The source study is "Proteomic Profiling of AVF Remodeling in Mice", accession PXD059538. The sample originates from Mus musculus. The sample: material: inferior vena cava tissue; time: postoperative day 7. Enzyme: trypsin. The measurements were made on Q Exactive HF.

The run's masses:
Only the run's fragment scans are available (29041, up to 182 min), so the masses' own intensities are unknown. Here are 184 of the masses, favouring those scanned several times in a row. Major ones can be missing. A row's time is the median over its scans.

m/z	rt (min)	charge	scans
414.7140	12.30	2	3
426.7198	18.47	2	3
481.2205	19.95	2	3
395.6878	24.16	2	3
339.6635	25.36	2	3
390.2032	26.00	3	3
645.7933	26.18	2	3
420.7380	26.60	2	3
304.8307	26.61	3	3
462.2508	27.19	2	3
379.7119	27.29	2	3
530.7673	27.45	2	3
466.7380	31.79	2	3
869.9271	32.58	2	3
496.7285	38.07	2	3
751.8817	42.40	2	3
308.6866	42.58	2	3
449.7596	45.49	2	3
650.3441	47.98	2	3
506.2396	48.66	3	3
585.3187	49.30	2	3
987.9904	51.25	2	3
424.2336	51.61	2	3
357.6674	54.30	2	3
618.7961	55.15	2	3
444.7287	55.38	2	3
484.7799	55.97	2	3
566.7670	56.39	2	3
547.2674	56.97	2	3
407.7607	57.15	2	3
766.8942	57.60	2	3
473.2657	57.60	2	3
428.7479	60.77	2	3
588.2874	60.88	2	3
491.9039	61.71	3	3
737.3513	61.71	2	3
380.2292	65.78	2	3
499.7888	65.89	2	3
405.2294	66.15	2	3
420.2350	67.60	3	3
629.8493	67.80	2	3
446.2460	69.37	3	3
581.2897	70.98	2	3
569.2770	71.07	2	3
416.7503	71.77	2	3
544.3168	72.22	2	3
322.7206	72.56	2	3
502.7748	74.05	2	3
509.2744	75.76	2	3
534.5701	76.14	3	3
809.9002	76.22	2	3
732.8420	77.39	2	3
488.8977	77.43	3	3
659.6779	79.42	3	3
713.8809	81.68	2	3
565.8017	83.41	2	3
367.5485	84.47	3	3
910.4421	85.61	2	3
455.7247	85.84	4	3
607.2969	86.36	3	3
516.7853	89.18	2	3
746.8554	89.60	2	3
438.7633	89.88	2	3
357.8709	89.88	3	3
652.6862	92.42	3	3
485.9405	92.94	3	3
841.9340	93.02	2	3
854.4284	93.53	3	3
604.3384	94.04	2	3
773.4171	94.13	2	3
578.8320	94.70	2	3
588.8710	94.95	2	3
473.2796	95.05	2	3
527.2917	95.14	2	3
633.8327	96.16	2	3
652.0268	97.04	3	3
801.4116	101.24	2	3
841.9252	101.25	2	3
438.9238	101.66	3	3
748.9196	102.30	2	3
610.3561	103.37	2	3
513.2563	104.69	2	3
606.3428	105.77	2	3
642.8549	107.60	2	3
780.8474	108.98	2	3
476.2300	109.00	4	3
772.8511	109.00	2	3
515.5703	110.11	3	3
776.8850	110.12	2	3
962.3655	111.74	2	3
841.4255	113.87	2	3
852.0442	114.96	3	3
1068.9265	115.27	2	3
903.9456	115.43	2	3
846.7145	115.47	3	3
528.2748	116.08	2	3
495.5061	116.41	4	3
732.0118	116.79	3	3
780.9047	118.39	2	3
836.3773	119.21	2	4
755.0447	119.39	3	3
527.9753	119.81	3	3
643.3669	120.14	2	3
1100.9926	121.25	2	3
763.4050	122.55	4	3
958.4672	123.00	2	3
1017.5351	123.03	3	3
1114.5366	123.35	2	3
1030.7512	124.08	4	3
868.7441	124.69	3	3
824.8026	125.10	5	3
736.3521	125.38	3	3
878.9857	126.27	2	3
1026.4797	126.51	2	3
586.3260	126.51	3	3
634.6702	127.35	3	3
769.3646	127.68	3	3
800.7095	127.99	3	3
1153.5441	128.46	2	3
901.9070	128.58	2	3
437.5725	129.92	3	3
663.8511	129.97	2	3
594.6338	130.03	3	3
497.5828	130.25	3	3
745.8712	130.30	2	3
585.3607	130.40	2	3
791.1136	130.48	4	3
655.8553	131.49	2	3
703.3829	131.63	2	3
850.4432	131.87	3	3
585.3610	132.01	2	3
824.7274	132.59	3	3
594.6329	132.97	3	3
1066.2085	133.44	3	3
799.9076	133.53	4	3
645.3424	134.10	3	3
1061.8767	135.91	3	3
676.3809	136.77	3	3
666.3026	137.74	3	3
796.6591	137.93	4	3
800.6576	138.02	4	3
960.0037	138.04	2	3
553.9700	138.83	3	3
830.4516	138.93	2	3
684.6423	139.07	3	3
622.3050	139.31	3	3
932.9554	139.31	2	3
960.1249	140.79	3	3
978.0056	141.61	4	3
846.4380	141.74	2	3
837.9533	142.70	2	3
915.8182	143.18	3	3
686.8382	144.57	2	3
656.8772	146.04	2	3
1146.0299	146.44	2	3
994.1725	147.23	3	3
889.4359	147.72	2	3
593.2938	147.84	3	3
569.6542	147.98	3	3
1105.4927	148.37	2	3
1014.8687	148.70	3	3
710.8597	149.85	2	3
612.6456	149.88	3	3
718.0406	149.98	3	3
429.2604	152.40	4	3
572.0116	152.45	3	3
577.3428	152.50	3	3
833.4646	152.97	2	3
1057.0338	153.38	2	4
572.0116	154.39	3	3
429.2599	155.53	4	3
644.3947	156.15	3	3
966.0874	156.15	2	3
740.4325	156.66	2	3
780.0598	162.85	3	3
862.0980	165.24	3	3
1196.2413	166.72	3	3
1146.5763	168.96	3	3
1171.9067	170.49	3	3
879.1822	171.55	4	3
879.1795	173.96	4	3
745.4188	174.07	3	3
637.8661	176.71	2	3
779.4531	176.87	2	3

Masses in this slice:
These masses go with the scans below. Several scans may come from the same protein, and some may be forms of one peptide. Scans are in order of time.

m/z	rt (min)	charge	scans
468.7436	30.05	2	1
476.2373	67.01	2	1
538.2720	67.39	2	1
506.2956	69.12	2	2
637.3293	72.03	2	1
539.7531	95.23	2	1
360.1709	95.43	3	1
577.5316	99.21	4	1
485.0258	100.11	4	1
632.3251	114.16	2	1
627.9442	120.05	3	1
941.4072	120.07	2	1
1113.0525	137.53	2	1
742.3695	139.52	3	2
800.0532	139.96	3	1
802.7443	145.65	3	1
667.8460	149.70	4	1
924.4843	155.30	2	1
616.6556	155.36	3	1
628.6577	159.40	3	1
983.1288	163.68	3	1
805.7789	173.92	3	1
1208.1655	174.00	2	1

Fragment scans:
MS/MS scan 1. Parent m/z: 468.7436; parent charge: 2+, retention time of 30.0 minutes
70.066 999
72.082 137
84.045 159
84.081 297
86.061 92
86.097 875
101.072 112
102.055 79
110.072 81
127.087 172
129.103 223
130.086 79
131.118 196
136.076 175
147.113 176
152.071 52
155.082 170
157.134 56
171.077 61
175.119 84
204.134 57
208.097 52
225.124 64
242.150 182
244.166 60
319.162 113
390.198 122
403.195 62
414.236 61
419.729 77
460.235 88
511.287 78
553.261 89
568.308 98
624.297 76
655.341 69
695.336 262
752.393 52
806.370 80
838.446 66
Peptide matches: {"LQAAYAGDK": "very strong"}
Source protein: Spectrin beta chain, non-erythrocytic 1 (Sptbn1, Q62261)
Fragment assignments: 84.045 = imm. Q-NH3 | 84.081 = imm. K-NH3 | 86.097 = imm. L/I | 101.072 = imm. Q | 129.103 = y1-H2O | 130.086 = y1-NH3 | 136.076 = imm. Y | 147.113 = y1 | 225.124 = b2-NH3 | 242.150 = b2 | 319.162 = y3 | 390.198 = y4 | 403.195 = y8-H2O²⁺ | 553.261 = y5 | 624.297 = y6 | 695.336 = y7 | 806.370 = y8-NH3

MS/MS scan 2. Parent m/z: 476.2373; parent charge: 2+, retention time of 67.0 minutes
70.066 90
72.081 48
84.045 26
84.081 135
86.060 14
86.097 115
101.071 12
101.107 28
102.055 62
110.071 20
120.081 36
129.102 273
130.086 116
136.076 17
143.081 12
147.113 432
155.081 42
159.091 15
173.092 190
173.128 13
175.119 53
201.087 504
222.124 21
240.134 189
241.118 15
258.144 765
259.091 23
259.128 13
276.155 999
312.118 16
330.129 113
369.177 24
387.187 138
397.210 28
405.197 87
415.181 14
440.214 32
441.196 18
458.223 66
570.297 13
Peptide matches: none found

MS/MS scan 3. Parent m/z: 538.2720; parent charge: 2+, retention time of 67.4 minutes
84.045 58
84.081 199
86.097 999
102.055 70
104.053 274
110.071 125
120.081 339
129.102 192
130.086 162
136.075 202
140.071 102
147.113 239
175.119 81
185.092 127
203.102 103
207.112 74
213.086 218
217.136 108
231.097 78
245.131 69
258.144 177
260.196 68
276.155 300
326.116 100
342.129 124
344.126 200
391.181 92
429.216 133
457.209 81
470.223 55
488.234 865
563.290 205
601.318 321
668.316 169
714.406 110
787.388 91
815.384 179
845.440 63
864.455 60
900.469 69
Peptide matches: {"ETMIIPDEK": "very strong"}
Source protein: Mimecan (Ogn, Q62000)
Fragment assignments: 84.045 = imm. E-H2O | 84.081 = imm. K-NH3 | 86.097 = imm. L/I | 102.055 = a1 | 104.053 = imm. M | 129.102 = y1-H2O | 130.086 = y1-NH3 | 147.113 = y1 | 203.102 = a2 | 213.086 = b2-H2O | 217.136 = int(MI-CO) | 231.097 = b2 | 245.131 = int(MI) | 258.144 = y2-H2O | 276.155 = y2 | 342.129 = int(PDE) | 344.126 = b3-H2O | 391.181 = y3 | 457.209 = b4-H2O | 470.223 = y4-H2O | 488.234 = y4 | 601.318 = y5 | 714.406 = y6 | 845.440 = y7

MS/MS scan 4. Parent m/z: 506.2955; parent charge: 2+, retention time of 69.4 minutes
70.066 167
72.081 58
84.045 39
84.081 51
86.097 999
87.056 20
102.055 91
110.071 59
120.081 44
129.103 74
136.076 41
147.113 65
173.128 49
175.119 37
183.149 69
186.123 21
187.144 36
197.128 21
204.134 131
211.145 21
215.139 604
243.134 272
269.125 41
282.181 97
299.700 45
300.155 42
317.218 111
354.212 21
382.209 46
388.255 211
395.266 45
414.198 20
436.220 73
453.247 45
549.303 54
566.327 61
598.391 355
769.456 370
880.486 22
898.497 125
Peptide matches: {"LEGNPIALGK": "very strong"}
Source protein: Mimecan (Ogn, Q62000)
Fragment assignments: 70.066 = imm. P | 84.045 = imm. E-H2O | 84.081 = imm. K-NH3 | 86.097 = imm. L/I | 87.056 = imm. N | 102.055 = imm. E | 129.103 = y1-H2O | 147.113 = y1 | 183.149 = int(PI-CO) | 186.123 = y2-H2O | 204.134 = y2 | 211.145 = int(PI) | 215.139 = a2 | 243.134 = b2 | 269.125 = int(GNP) | 282.181 = int(PIA) | 299.700 = y6²⁺ | 300.155 = b3 | 317.218 = y3 | 382.209 = int(GNPI) | 388.255 = y4 | 395.266 = int(PIAL) | 414.198 = b4 | 598.391 = y6 | 769.456 = y8 | 880.486 = y9-H2O | 898.497 = y9

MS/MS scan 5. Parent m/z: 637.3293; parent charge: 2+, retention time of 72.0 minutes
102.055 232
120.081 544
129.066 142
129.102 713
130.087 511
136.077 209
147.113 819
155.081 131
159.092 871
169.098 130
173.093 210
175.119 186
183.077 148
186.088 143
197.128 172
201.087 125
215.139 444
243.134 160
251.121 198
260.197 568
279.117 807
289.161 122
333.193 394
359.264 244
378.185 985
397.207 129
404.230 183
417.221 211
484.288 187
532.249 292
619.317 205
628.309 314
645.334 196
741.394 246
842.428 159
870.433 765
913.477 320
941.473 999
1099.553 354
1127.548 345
Peptide matches: {"RENEVLEAWK": "very strong"}
Source protein: Spectrin beta chain, non-erythrocytic 1 (Sptbn1, Q62261)
Fragment assignments: 102.055 = imm. E | 129.102 = y1-H2O | 130.087 = y1-NH3 | 147.113 = y1 | 159.092 = imm. W | 173.093 = int(EA-CO) | 183.077 = int(EA-H2O) | 201.087 = int(EA) | 215.139 = int(LE-CO) | 243.134 = int(LE) | 333.193 = y2 | 404.230 = y3 | 628.309 = b5 | 741.394 = b6 | 870.433 = b7 | 913.477 = a8 | 941.473 = b8 | 1099.553 = y9-H2O | 1127.548 = b9

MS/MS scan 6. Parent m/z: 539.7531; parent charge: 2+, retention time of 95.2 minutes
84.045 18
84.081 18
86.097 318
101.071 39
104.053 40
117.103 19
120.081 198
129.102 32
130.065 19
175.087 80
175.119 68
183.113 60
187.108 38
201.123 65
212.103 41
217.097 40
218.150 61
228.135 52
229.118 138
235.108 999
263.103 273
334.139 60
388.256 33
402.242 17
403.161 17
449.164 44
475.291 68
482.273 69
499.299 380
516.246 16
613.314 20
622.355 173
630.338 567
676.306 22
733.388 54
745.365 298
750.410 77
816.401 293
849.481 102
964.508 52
Peptide matches: {"DFADMPNLR": "very strong"}
Source protein: Mimecan (Ogn, Q62000)
Fragment assignments: 86.097 = imm. L/I | 104.053 = imm. M | 120.081 = imm. F | 175.119 = y1 | 212.103 = int(PN) | 228.135 = int(NL) | 235.108 = a2 | 263.103 = b2 | 334.139 = b3 | 402.242 = y3 | 449.164 = b4 | 482.273 = y4-NH3 | 499.299 = y4 | 613.314 = y5-NH3 | 630.338 = y5 | 745.365 = y6 | 816.401 = y7
Likely co-fragmented peptide: LDVQFSGLAK (2+, m/z 539.30): 218.150 = y2 | 229.118 = b2 | 388.256 = y4 | 475.291 = y5 | 622.355 = y6 | 750.410 = y7 | 849.481 = y8 | 964.508 = y9

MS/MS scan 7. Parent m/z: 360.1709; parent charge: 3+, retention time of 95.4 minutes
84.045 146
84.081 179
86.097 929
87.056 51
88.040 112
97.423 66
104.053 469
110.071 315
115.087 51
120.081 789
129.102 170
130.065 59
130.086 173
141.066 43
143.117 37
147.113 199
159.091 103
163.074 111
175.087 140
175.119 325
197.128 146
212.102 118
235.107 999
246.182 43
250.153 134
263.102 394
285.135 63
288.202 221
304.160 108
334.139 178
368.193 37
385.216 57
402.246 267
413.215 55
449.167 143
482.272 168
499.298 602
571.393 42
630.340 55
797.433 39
The same neutral mass as scan 6, in a different charge state and at about the same time. Shared peaks include that scan's b2, b3, b4, y1, y3, y4 and y5.
Peptide matches: {"DFADMPNLR": "very strong"}
Source protein: Mimecan (Ogn, Q62000)
Fragment assignments: 86.097 = imm. L/I | 87.056 = imm. N | 88.040 = a1 | 104.053 = imm. M | 120.081 = imm. F | 175.119 = y1 | 212.102 = int(PN) | 235.107 = a2 | 250.153 = y4²⁺ | 263.102 = b2 | 288.202 = y2 | 334.139 = b3 | 385.216 = y3-NH3 | 402.246 = y3 | 449.167 = b4 | 482.272 = y4-NH3 | 499.298 = y4 | 630.340 = y5

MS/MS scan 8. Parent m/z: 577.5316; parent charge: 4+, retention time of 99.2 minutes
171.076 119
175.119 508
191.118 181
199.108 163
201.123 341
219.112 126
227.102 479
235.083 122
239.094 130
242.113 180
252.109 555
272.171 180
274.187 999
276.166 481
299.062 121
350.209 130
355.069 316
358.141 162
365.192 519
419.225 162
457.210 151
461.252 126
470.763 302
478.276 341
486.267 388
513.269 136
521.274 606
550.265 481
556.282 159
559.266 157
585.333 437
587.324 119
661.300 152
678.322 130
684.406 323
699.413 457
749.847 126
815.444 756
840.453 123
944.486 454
Peptide matches: {"NHILPPMDHC[+57.0215]TISLQMGTNK": "strong"}
Source protein: Calponin-2 (Cnn2, Q08093)
Fragment assignments: 235.083 = b2-NH3 | 252.109 = b2 | 365.192 = b3 | 419.225 = y4 | 461.252 = b4-NH3 | 478.276 = b4 | 550.265 = y5 | 661.300 = y6-NH3 | 678.322 = y6 | 749.847 = b13-H2O²⁺

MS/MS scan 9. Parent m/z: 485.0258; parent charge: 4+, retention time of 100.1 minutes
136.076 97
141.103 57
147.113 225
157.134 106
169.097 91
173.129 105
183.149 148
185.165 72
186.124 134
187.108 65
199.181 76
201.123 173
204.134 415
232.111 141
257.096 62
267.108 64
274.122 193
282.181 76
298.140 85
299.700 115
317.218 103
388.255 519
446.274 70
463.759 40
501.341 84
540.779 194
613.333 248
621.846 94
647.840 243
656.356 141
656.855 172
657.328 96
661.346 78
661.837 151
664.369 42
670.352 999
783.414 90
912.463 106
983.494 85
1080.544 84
Relative to scan 4, this peptide measures about 925.50 Da heavier. Recurring here: scan 4's y1, y2, y3, y4 and y6²⁺.
Peptide matches: {"ERIEEIRLEGNPIALGK": "very strong"}
Source protein: Mimecan (Ogn, Q62000)
Fragment assignments: 147.113 = y1 | 186.124 = y2-H2O | 187.108 = y2-NH3 | 204.134 = y2 | 282.181 = int(PIA) | 299.700 = y6²⁺ | 317.218 = y3 | 388.255 = y4 | 463.759 = b7²⁺ | 501.341 = y5 | 613.333 = b10²⁺ | 661.346 = b11-H2O²⁺ | 661.837 = b11-NH3²⁺ | 670.352 = b11²⁺

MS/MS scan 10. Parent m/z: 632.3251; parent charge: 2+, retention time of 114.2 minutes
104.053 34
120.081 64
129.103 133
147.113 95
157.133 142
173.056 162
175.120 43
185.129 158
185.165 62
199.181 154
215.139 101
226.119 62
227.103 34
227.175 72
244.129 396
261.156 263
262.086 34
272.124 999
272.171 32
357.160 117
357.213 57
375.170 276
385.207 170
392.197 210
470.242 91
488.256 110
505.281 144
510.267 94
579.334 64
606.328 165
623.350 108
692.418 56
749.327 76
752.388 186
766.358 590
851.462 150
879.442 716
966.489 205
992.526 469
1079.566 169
Peptide matches: {"DGVILC[+57.0215]TLMNK": "very strong"}
Source protein: Calponin-2 (Cnn2, Q08093)
Fragment assignments: 104.053 = imm. M | 129.103 = y1-H2O | 147.113 = y1 | 173.056 = b2 | 199.181 = int(IL-CO) | 215.139 = int(TL) | 227.175 = int(IL) | 244.129 = a3 | 261.156 = y2 | 262.086 = int(C[+57.0215]T) | 272.124 = b3 | 357.213 = a4 | 375.170 = y3-NH3 | 385.207 = b4 | 392.197 = y3 | 488.256 = y4-NH3 | 505.281 = y4 | 606.328 = y5 | 749.327 = y6-NH3 | 766.358 = y6 | 879.442 = y7 | 992.526 = y8

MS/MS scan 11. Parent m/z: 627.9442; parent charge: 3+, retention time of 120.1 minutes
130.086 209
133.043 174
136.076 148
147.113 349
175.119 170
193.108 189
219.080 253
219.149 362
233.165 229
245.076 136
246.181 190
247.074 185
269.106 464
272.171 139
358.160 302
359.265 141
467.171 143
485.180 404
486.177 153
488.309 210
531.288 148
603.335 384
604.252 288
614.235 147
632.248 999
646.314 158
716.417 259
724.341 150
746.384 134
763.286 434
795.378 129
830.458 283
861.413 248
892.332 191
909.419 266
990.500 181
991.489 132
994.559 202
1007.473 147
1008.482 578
Peptide matches: {"HMSEFMEC[+57.0215]NLDELVK": "very strong"}
Source protein: Proteasome subunit alpha type-1 (Psma1, Q9R1P4)
Fragment assignments: 130.086 = y1-NH3 | 133.043 = imm. C(cam) | 147.113 = y1 | 219.080 = int(MS) | 245.076 = int(DE) | 246.181 = y2 | 269.106 = b2 | 358.160 = int(LDE) | 359.265 = y3 | 467.171 = b4-H2O | 485.180 = b4 | 488.309 = y4 | 603.335 = y5 | 604.252 = a5 | 614.235 = b5-H2O | 632.248 = b5 | 716.417 = y6 | 763.286 = b6 | 830.458 = y7 | 892.332 = b7 | 990.500 = y8

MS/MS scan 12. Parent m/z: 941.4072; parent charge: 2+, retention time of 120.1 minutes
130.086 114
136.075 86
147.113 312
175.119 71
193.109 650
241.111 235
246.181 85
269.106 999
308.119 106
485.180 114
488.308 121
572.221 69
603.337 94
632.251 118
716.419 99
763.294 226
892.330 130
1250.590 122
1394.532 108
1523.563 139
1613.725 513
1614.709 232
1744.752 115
Same neutral mass as scan 11, at another charge and at about the same time. Recurring here: scan 11's b5, b6, b7, y1, y2, y4, y5 and y6.
Peptide matches: {"HMSEFMEC[+57.0215]NLDELVK": "strong"}
Source protein: Proteasome subunit alpha type-1 (Psma1, Q9R1P4)
Fragment assignments: 130.086 = y1-NH3 | 147.113 = y1 | 241.111 = a2 | 246.181 = y2 | 269.106 = b2 | 485.180 = b4 | 488.308 = y4 | 603.337 = y5 | 632.251 = b5 | 716.419 = y6 | 763.294 = b6 | 892.330 = b7 | 1250.590 = y10 | 1394.532 = b11 | 1523.563 = b12 | 1613.725 = y13 | 1744.752 = y14

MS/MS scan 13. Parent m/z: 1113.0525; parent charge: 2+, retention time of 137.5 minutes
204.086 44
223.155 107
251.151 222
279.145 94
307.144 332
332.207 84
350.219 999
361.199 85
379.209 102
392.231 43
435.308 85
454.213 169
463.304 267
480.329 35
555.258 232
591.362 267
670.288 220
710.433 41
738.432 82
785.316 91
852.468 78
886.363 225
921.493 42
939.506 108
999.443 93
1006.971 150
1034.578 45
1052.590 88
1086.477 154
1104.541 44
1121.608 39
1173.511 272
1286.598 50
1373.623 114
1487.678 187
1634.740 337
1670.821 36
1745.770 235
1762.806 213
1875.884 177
Peptide matches: {"VIHLQFNSISSLTDDTFC[+57.0215]K": "very strong"}
Source protein: Mimecan (Ogn, Q62000)
Fragment assignments: 223.155 = int(IH-CO) | 251.151 = int(IH) | 307.144 = y2 | 332.207 = b3-H2O | 350.219 = b3 | 379.209 = int(HLQ) | 435.308 = a4 | 454.213 = y3 | 463.304 = b4 | 555.258 = y4 | 591.362 = b5 | 670.288 = y5 | 710.433 = a6 | 738.432 = b6 | 785.316 = y6 | 852.468 = b7 | 886.363 = y7 | 921.493 = b8-H2O | 939.506 = b8 | 999.443 = y8 | 1006.971 = y17²⁺ | 1034.578 = b9-H2O | 1052.590 = b9 | 1086.477 = y9 | 1104.541 = precursor-NH3²⁺ | 1121.608 = b10-H2O | 1173.511 = y10 | 1286.598 = y11 | 1373.623 = y12 | 1487.678 = y13 | 1634.740 = y14 | 1745.770 = y15-NH3 | 1762.806 = y15 | 1875.884 = y16

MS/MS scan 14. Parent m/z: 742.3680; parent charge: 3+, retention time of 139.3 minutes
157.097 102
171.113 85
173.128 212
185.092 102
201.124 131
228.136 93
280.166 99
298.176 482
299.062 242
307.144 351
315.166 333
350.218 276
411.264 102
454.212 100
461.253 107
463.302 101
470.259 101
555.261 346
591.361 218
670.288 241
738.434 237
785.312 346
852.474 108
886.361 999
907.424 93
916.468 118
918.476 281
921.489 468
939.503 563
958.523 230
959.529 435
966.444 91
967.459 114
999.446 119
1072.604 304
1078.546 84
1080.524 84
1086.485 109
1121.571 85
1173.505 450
The same neutral mass as scan 13, in a different charge state, but 2 min later. Recurring here: that scan's y3, y4, y5, y6, y7, y8, y9 and y10.
Peptide matches: {"VIHLQFNSISSLTDDTFC[+57.0215]K": "very strong"}
Source protein: Mimecan (Ogn, Q62000)
Fragment assignments: 173.128 = int(SI-CO) | 201.124 = int(SI) | 307.144 = y2 | 315.166 = int(NSI) | 350.218 = b3 | 454.212 = y3 | 461.253 = b8-H2O²⁺ | 463.302 = b4 | 470.259 = b8²⁺ | 555.261 = y4 | 591.361 = b5 | 670.288 = y5 | 738.434 = b6 | 785.312 = y6 | 852.474 = b7 | 886.361 = y7 | 921.489 = b8-H2O | 939.503 = b8 | 999.446 = y8 | 1086.485 = y9 | 1173.505 = y10

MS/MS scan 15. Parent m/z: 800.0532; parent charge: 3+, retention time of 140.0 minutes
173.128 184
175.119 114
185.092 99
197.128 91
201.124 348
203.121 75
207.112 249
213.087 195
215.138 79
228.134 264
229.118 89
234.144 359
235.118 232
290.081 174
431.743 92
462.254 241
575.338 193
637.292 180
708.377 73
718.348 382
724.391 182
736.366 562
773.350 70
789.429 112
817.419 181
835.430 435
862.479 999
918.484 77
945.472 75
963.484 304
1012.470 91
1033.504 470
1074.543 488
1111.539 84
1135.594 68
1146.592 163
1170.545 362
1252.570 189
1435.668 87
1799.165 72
Peptide matches: {"HPSVESVVQC[+57.0215]EIDEDVIEVSK": "very strong"}
Source protein: Spermidine synthase (Srm, Q64674)
Fragment assignments: 185.092 = int(PS) | 201.124 = int(VE-CO) | 228.134 = int(VQ) | 229.118 = int(VE) | 234.144 = y2 | 235.118 = b2 | 290.081 = int(C[+57.0215]E) | 462.254 = y4 | 575.338 = y5 | 637.292 = b6 | 718.348 = y12²⁺ | 736.366 = b7 | 773.350 = y13-H2O²⁺ | 789.429 = y7 | 817.419 = b8-H2O | 835.430 = b8 | 918.484 = y8 | 945.472 = b9-H2O | 963.484 = b9 | 1033.504 = y9 | 1146.592 = y10 | 1252.570 = b11 | 1435.668 = y12

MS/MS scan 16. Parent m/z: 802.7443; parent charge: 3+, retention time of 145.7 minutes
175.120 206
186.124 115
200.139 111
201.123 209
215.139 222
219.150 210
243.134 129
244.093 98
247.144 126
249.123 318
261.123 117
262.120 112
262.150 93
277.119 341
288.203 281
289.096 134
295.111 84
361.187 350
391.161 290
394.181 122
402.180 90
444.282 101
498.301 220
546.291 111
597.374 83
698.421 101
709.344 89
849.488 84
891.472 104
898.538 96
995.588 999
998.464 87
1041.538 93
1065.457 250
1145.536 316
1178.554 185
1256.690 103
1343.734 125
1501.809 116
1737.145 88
Peptide matches: {"FENLC[+57.0215]QISASNFPSLTHLSIK": "strong"}
Source protein: CD180 antigen (Cd180, Q62192)
Fragment assignments: 249.123 = a2 | 277.119 = b2 | 391.161 = b3 | 402.180 = int(LC[+57.0215]Q) | 498.301 = y9²⁺ | 597.374 = y5 | 698.421 = y6 | 898.538 = y8 | 995.588 = y9 | 1256.690 = y11 | 1343.734 = y12 | 1501.809 = y14

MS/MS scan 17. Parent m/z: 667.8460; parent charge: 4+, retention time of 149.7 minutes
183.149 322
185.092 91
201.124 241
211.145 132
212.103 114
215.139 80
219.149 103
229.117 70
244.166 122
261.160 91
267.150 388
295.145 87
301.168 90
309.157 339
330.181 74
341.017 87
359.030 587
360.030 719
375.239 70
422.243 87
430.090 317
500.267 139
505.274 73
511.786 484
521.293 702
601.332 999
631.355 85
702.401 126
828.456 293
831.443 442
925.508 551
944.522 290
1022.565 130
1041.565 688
Peptide matches: {"LSFLYLDHNDLESVPPNLPESLR": "strong"}
Source protein: Mimecan (Ogn, Q62000)
Fragment assignments: 201.124 = b2 | 301.168 = y5²⁺ | 309.157 = int(PPN) | 330.181 = b3-H2O | 375.239 = y3 | 422.243 = int(PPNL) | 511.786 = y9²⁺ | 601.332 = y5 | 828.456 = y7 | 831.443 = y15-H2O²⁺ | 925.508 = y8 | 1022.565 = y9

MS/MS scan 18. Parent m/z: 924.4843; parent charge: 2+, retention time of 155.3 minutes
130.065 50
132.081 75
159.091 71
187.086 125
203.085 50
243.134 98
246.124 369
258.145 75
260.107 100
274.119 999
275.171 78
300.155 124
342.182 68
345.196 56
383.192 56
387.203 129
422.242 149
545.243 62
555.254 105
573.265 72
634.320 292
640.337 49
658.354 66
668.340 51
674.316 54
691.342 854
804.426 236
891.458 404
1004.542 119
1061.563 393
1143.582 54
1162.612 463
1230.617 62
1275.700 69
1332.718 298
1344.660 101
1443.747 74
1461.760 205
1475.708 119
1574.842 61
Peptide matches: {"SWIEGLTGLSIGPDFQK": "very strong"}
Source protein: Calponin-2 (Cnn2, Q08093)
Fragment assignments: 159.091 = imm. W | 243.134 = int(IE) | 246.124 = a2 | 258.145 = y2-NH3 | 274.119 = b2 | 275.171 = y2 | 300.155 = int(IEG) | 383.192 = int(IGPD) | 387.203 = b3 | 422.242 = y3 | 555.254 = b5-H2O | 573.265 = b5 | 634.320 = y5 | 658.354 = y13-NH3²⁺ | 668.340 = b6-H2O | 674.316 = y6-NH3 | 691.342 = y6 | 804.426 = y7 | 891.458 = y8 | 1004.542 = y9 | 1061.563 = y10 | 1162.612 = y11 | 1275.700 = y12 | 1332.718 = y13 | 1443.747 = y14-H2O | 1461.760 = y14 | 1574.842 = y15

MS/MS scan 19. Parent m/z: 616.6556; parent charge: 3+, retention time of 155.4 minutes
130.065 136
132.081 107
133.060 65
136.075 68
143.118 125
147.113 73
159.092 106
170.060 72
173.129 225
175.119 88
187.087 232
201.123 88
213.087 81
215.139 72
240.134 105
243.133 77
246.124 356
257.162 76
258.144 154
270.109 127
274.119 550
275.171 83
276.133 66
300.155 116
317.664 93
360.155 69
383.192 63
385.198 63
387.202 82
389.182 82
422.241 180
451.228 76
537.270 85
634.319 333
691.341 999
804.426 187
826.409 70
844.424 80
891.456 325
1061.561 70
Same neutral mass as scan 18, at another charge and at about the same time. The peaks in common include that scan's b3, y2, y3, y5, y6, y7, y8 and y10.
Peptide matches: {"SWIEGLTGLSIGPDFQK": "very strong"}
Source protein: Calponin-2 (Cnn2, Q08093)
Fragment assignments: 147.113 = y1 | 159.092 = imm. W | 173.129 = int(LS-CO) | 201.123 = int(LS) | 213.087 = int(PD) | 215.139 = int(LT) | 243.133 = int(IE) | 246.124 = a2 | 257.162 = y2-H2O | 258.144 = y2-NH3 | 270.109 = int(GPD) | 274.119 = b2 | 275.171 = y2 | 276.133 = int(FQ) | 300.155 = int(IEG) | 317.664 = y5²⁺ | 360.155 = int(PDF) | 383.192 = int(IGPD) | 387.202 = b3 | 422.241 = y3 | 537.270 = y4 | 634.319 = y5 | 691.341 = y6 | 804.426 = y7 | 826.409 = b8-H2O | 844.424 = b8 | 891.456 = y8 | 1061.561 = y10

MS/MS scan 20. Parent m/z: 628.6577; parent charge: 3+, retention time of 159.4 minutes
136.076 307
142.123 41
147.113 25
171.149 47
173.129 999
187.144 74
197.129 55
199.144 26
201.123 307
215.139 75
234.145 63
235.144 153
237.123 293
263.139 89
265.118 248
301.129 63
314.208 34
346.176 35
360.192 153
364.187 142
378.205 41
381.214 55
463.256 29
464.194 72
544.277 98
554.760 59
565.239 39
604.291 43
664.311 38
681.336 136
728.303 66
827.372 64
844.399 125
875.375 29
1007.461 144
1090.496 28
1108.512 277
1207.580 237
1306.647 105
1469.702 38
Peptide matches: {"SIITYVVTYYHYFSK": "very strong"}
Source protein: Spectrin beta chain, non-erythrocytic 1 (Sptbn1, Q62261)
Fragment assignments: 136.076 = imm. Y | 147.113 = y1 | 171.149 = int(VV-CO) | 173.129 = a2 | 187.144 = int(IT-CO) | 197.129 = int(IT-H2O) | 199.144 = int(VV) | 201.123 = b2 | 215.139 = int(IT) | 234.145 = y2 | 235.144 = int(YV-CO) | 237.123 = int(TY-CO) | 263.139 = int(YV) | 265.118 = int(TY) | 301.129 = int(YH) | 314.208 = b3 | 360.192 = int(ITY-H2O) | 364.187 = y3-NH3 | 378.205 = int(ITY) | 381.214 = y3 | 463.256 = int(TYVV) | 464.194 = int(YYH) | 544.277 = y4 | 554.760 = y8²⁺ | 565.239 = int(TYYH) | 604.291 = y9²⁺ | 664.311 = y5-NH3 | 681.336 = y5 | 827.372 = y6-NH3 | 844.399 = y6 | 1007.461 = y7 | 1090.496 = y8-H2O | 1108.512 = y8 | 1207.580 = y9 | 1306.647 = y10 | 1469.702 = y11

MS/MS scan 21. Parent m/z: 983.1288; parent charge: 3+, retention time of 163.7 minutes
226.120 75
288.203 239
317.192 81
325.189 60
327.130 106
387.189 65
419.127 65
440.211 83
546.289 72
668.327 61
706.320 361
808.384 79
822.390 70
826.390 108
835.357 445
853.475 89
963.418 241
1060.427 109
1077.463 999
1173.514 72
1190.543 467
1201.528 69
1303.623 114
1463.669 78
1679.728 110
Peptide matches: {"ATVDPNDILSELSEC[+57.0215]LINQEC[+57.0215]EEIR": "very strong"}
Source protein: Antiviral innate immune response receptor RIG-I (Rigi, Q6Q899)
Fragment assignments: 288.203 = y2 | 327.130 = int(DPN) | 387.189 = b4 | 440.211 = int(PNDI) | 546.289 = y4 | 706.320 = y5 | 808.384 = b8-H2O | 826.390 = b8 | 835.357 = y6 | 963.418 = y7 | 1060.427 = y8-NH3 | 1077.463 = y8 | 1173.514 = y9-NH3 | 1190.543 = y9 | 1303.623 = y10 | 1463.669 = y11 | 1679.728 = y13

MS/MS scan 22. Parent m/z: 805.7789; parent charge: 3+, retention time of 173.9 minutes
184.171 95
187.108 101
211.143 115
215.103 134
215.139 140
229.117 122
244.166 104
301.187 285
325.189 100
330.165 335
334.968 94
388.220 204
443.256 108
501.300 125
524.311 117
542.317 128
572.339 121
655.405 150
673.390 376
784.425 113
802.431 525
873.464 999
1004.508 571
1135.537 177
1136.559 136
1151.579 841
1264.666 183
Peptide matches: {"LDTLVLTANPLIFMAETALSGPK": "very strong"}
Source protein: CD180 antigen (Cd180, Q62192)
Fragment assignments: 211.143 = int(PL) | 215.139 = int(TL) | 229.117 = b2 | 244.166 = y2 | 301.187 = y3 | 325.189 = int(NPL) | 330.165 = b3 | 388.220 = y4 | 443.256 = b4 | 501.300 = y5 | 524.311 = b5-H2O | 542.317 = b5 | 572.339 = y6 | 655.405 = b6 | 673.390 = y7 | 784.425 = y8-H2O | 802.431 = y8 | 873.464 = y9 | 1004.508 = y10 | 1151.579 = y11 | 1264.666 = y12

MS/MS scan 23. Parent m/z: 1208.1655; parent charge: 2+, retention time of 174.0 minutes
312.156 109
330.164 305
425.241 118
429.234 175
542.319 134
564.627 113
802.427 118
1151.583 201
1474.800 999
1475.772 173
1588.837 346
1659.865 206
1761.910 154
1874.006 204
Same neutral mass as scan 22, at another charge and at about the same time. Shared peaks include that scan's b3, b5, y8 and y11.
Peptide matches: {"LDTLVLTANPLIFMAETALSGPK": "strong"}
Source protein: CD180 antigen (Cd180, Q62192)
Fragment assignments: 312.156 = b3-H2O | 330.164 = b3 | 425.241 = b4-H2O | 429.234 = int(DTLV) | 542.319 = b5 | 802.427 = y8 | 1151.583 = y11 | 1474.800 = y14 | 1588.837 = y15 | 1659.865 = y16 | 1874.006 = y18

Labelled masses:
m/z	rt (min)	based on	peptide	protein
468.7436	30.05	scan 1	LQAAYAGDK	Sptbn1
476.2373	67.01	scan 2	unassigned	-
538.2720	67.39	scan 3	ETMIIPDEK	Ogn
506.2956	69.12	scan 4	LEGNPIALGK	Ogn
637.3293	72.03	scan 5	RENEVLEAWK	Sptbn1
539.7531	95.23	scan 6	DFADMPNLR	Ogn
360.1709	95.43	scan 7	DFADMPNLR	Ogn
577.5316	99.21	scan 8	NHILPPMDHC[+57.0215]TISLQMGTNK	Cnn2
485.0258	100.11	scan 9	ERIEEIRLEGNPIALGK	Ogn
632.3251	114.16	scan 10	DGVILC[+57.0215]TLMNK	Cnn2
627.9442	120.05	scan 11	HMSEFMEC[+57.0215]NLDELVK	Psma1
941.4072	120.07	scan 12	HMSEFMEC[+57.0215]NLDELVK	Psma1
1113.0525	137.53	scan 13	VIHLQFNSISSLTDDTFC[+57.0215]K	Ogn
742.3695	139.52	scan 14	VIHLQFNSISSLTDDTFC[+57.0215]K	Ogn
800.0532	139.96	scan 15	HPSVESVVQC[+57.0215]EIDEDVIEVSK	Srm
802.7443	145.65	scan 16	FENLC[+57.0215]QISASNFPSLTHLSIK	Cd180
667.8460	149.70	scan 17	LSFLYLDHNDLESVPPNLPESLR	Ogn
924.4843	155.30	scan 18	SWIEGLTGLSIGPDFQK	Cnn2
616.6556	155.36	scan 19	SWIEGLTGLSIGPDFQK	Cnn2
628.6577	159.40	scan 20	SIITYVVTYYHYFSK	Sptbn1
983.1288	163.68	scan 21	ATVDPNDILSELSEC[+57.0215]LINQEC[+57.0215]EEIR	Rigi
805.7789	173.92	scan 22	LDTLVLTANPLIFMAETALSGPK	Cd180
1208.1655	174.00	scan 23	LDTLVLTANPLIFMAETALSGPK	Cd180

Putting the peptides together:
- Scans 1, 5 and 20: 3 peptides of Spectrin beta chain, non-erythrocytic 1 (Sptbn1, Q62261). These scans cover residues 265-279, 1870-1878 and 1885-1894 of its 2363 residues.
- Scans 3, 4, 6, 7, 9, 13, 14 and 17: 6 peptides of Mimecan (Ogn, Q62000). These scans cover residues 61-69, 138-146, 215-256 and 265-281 of its 298 residues.
- Scans 8, 10, 18 and 19: 3 peptides of Calponin-2 (Cnn2, Q08093). These scans cover residues 36-52, 56-66 and 195-214 of its 305 residues.
- Scans 16, 22 and 23: 2 peptides of CD180 antigen (Cd180, Q62192). These scans cover residues 103-125 and 333-353 of its 661 residues.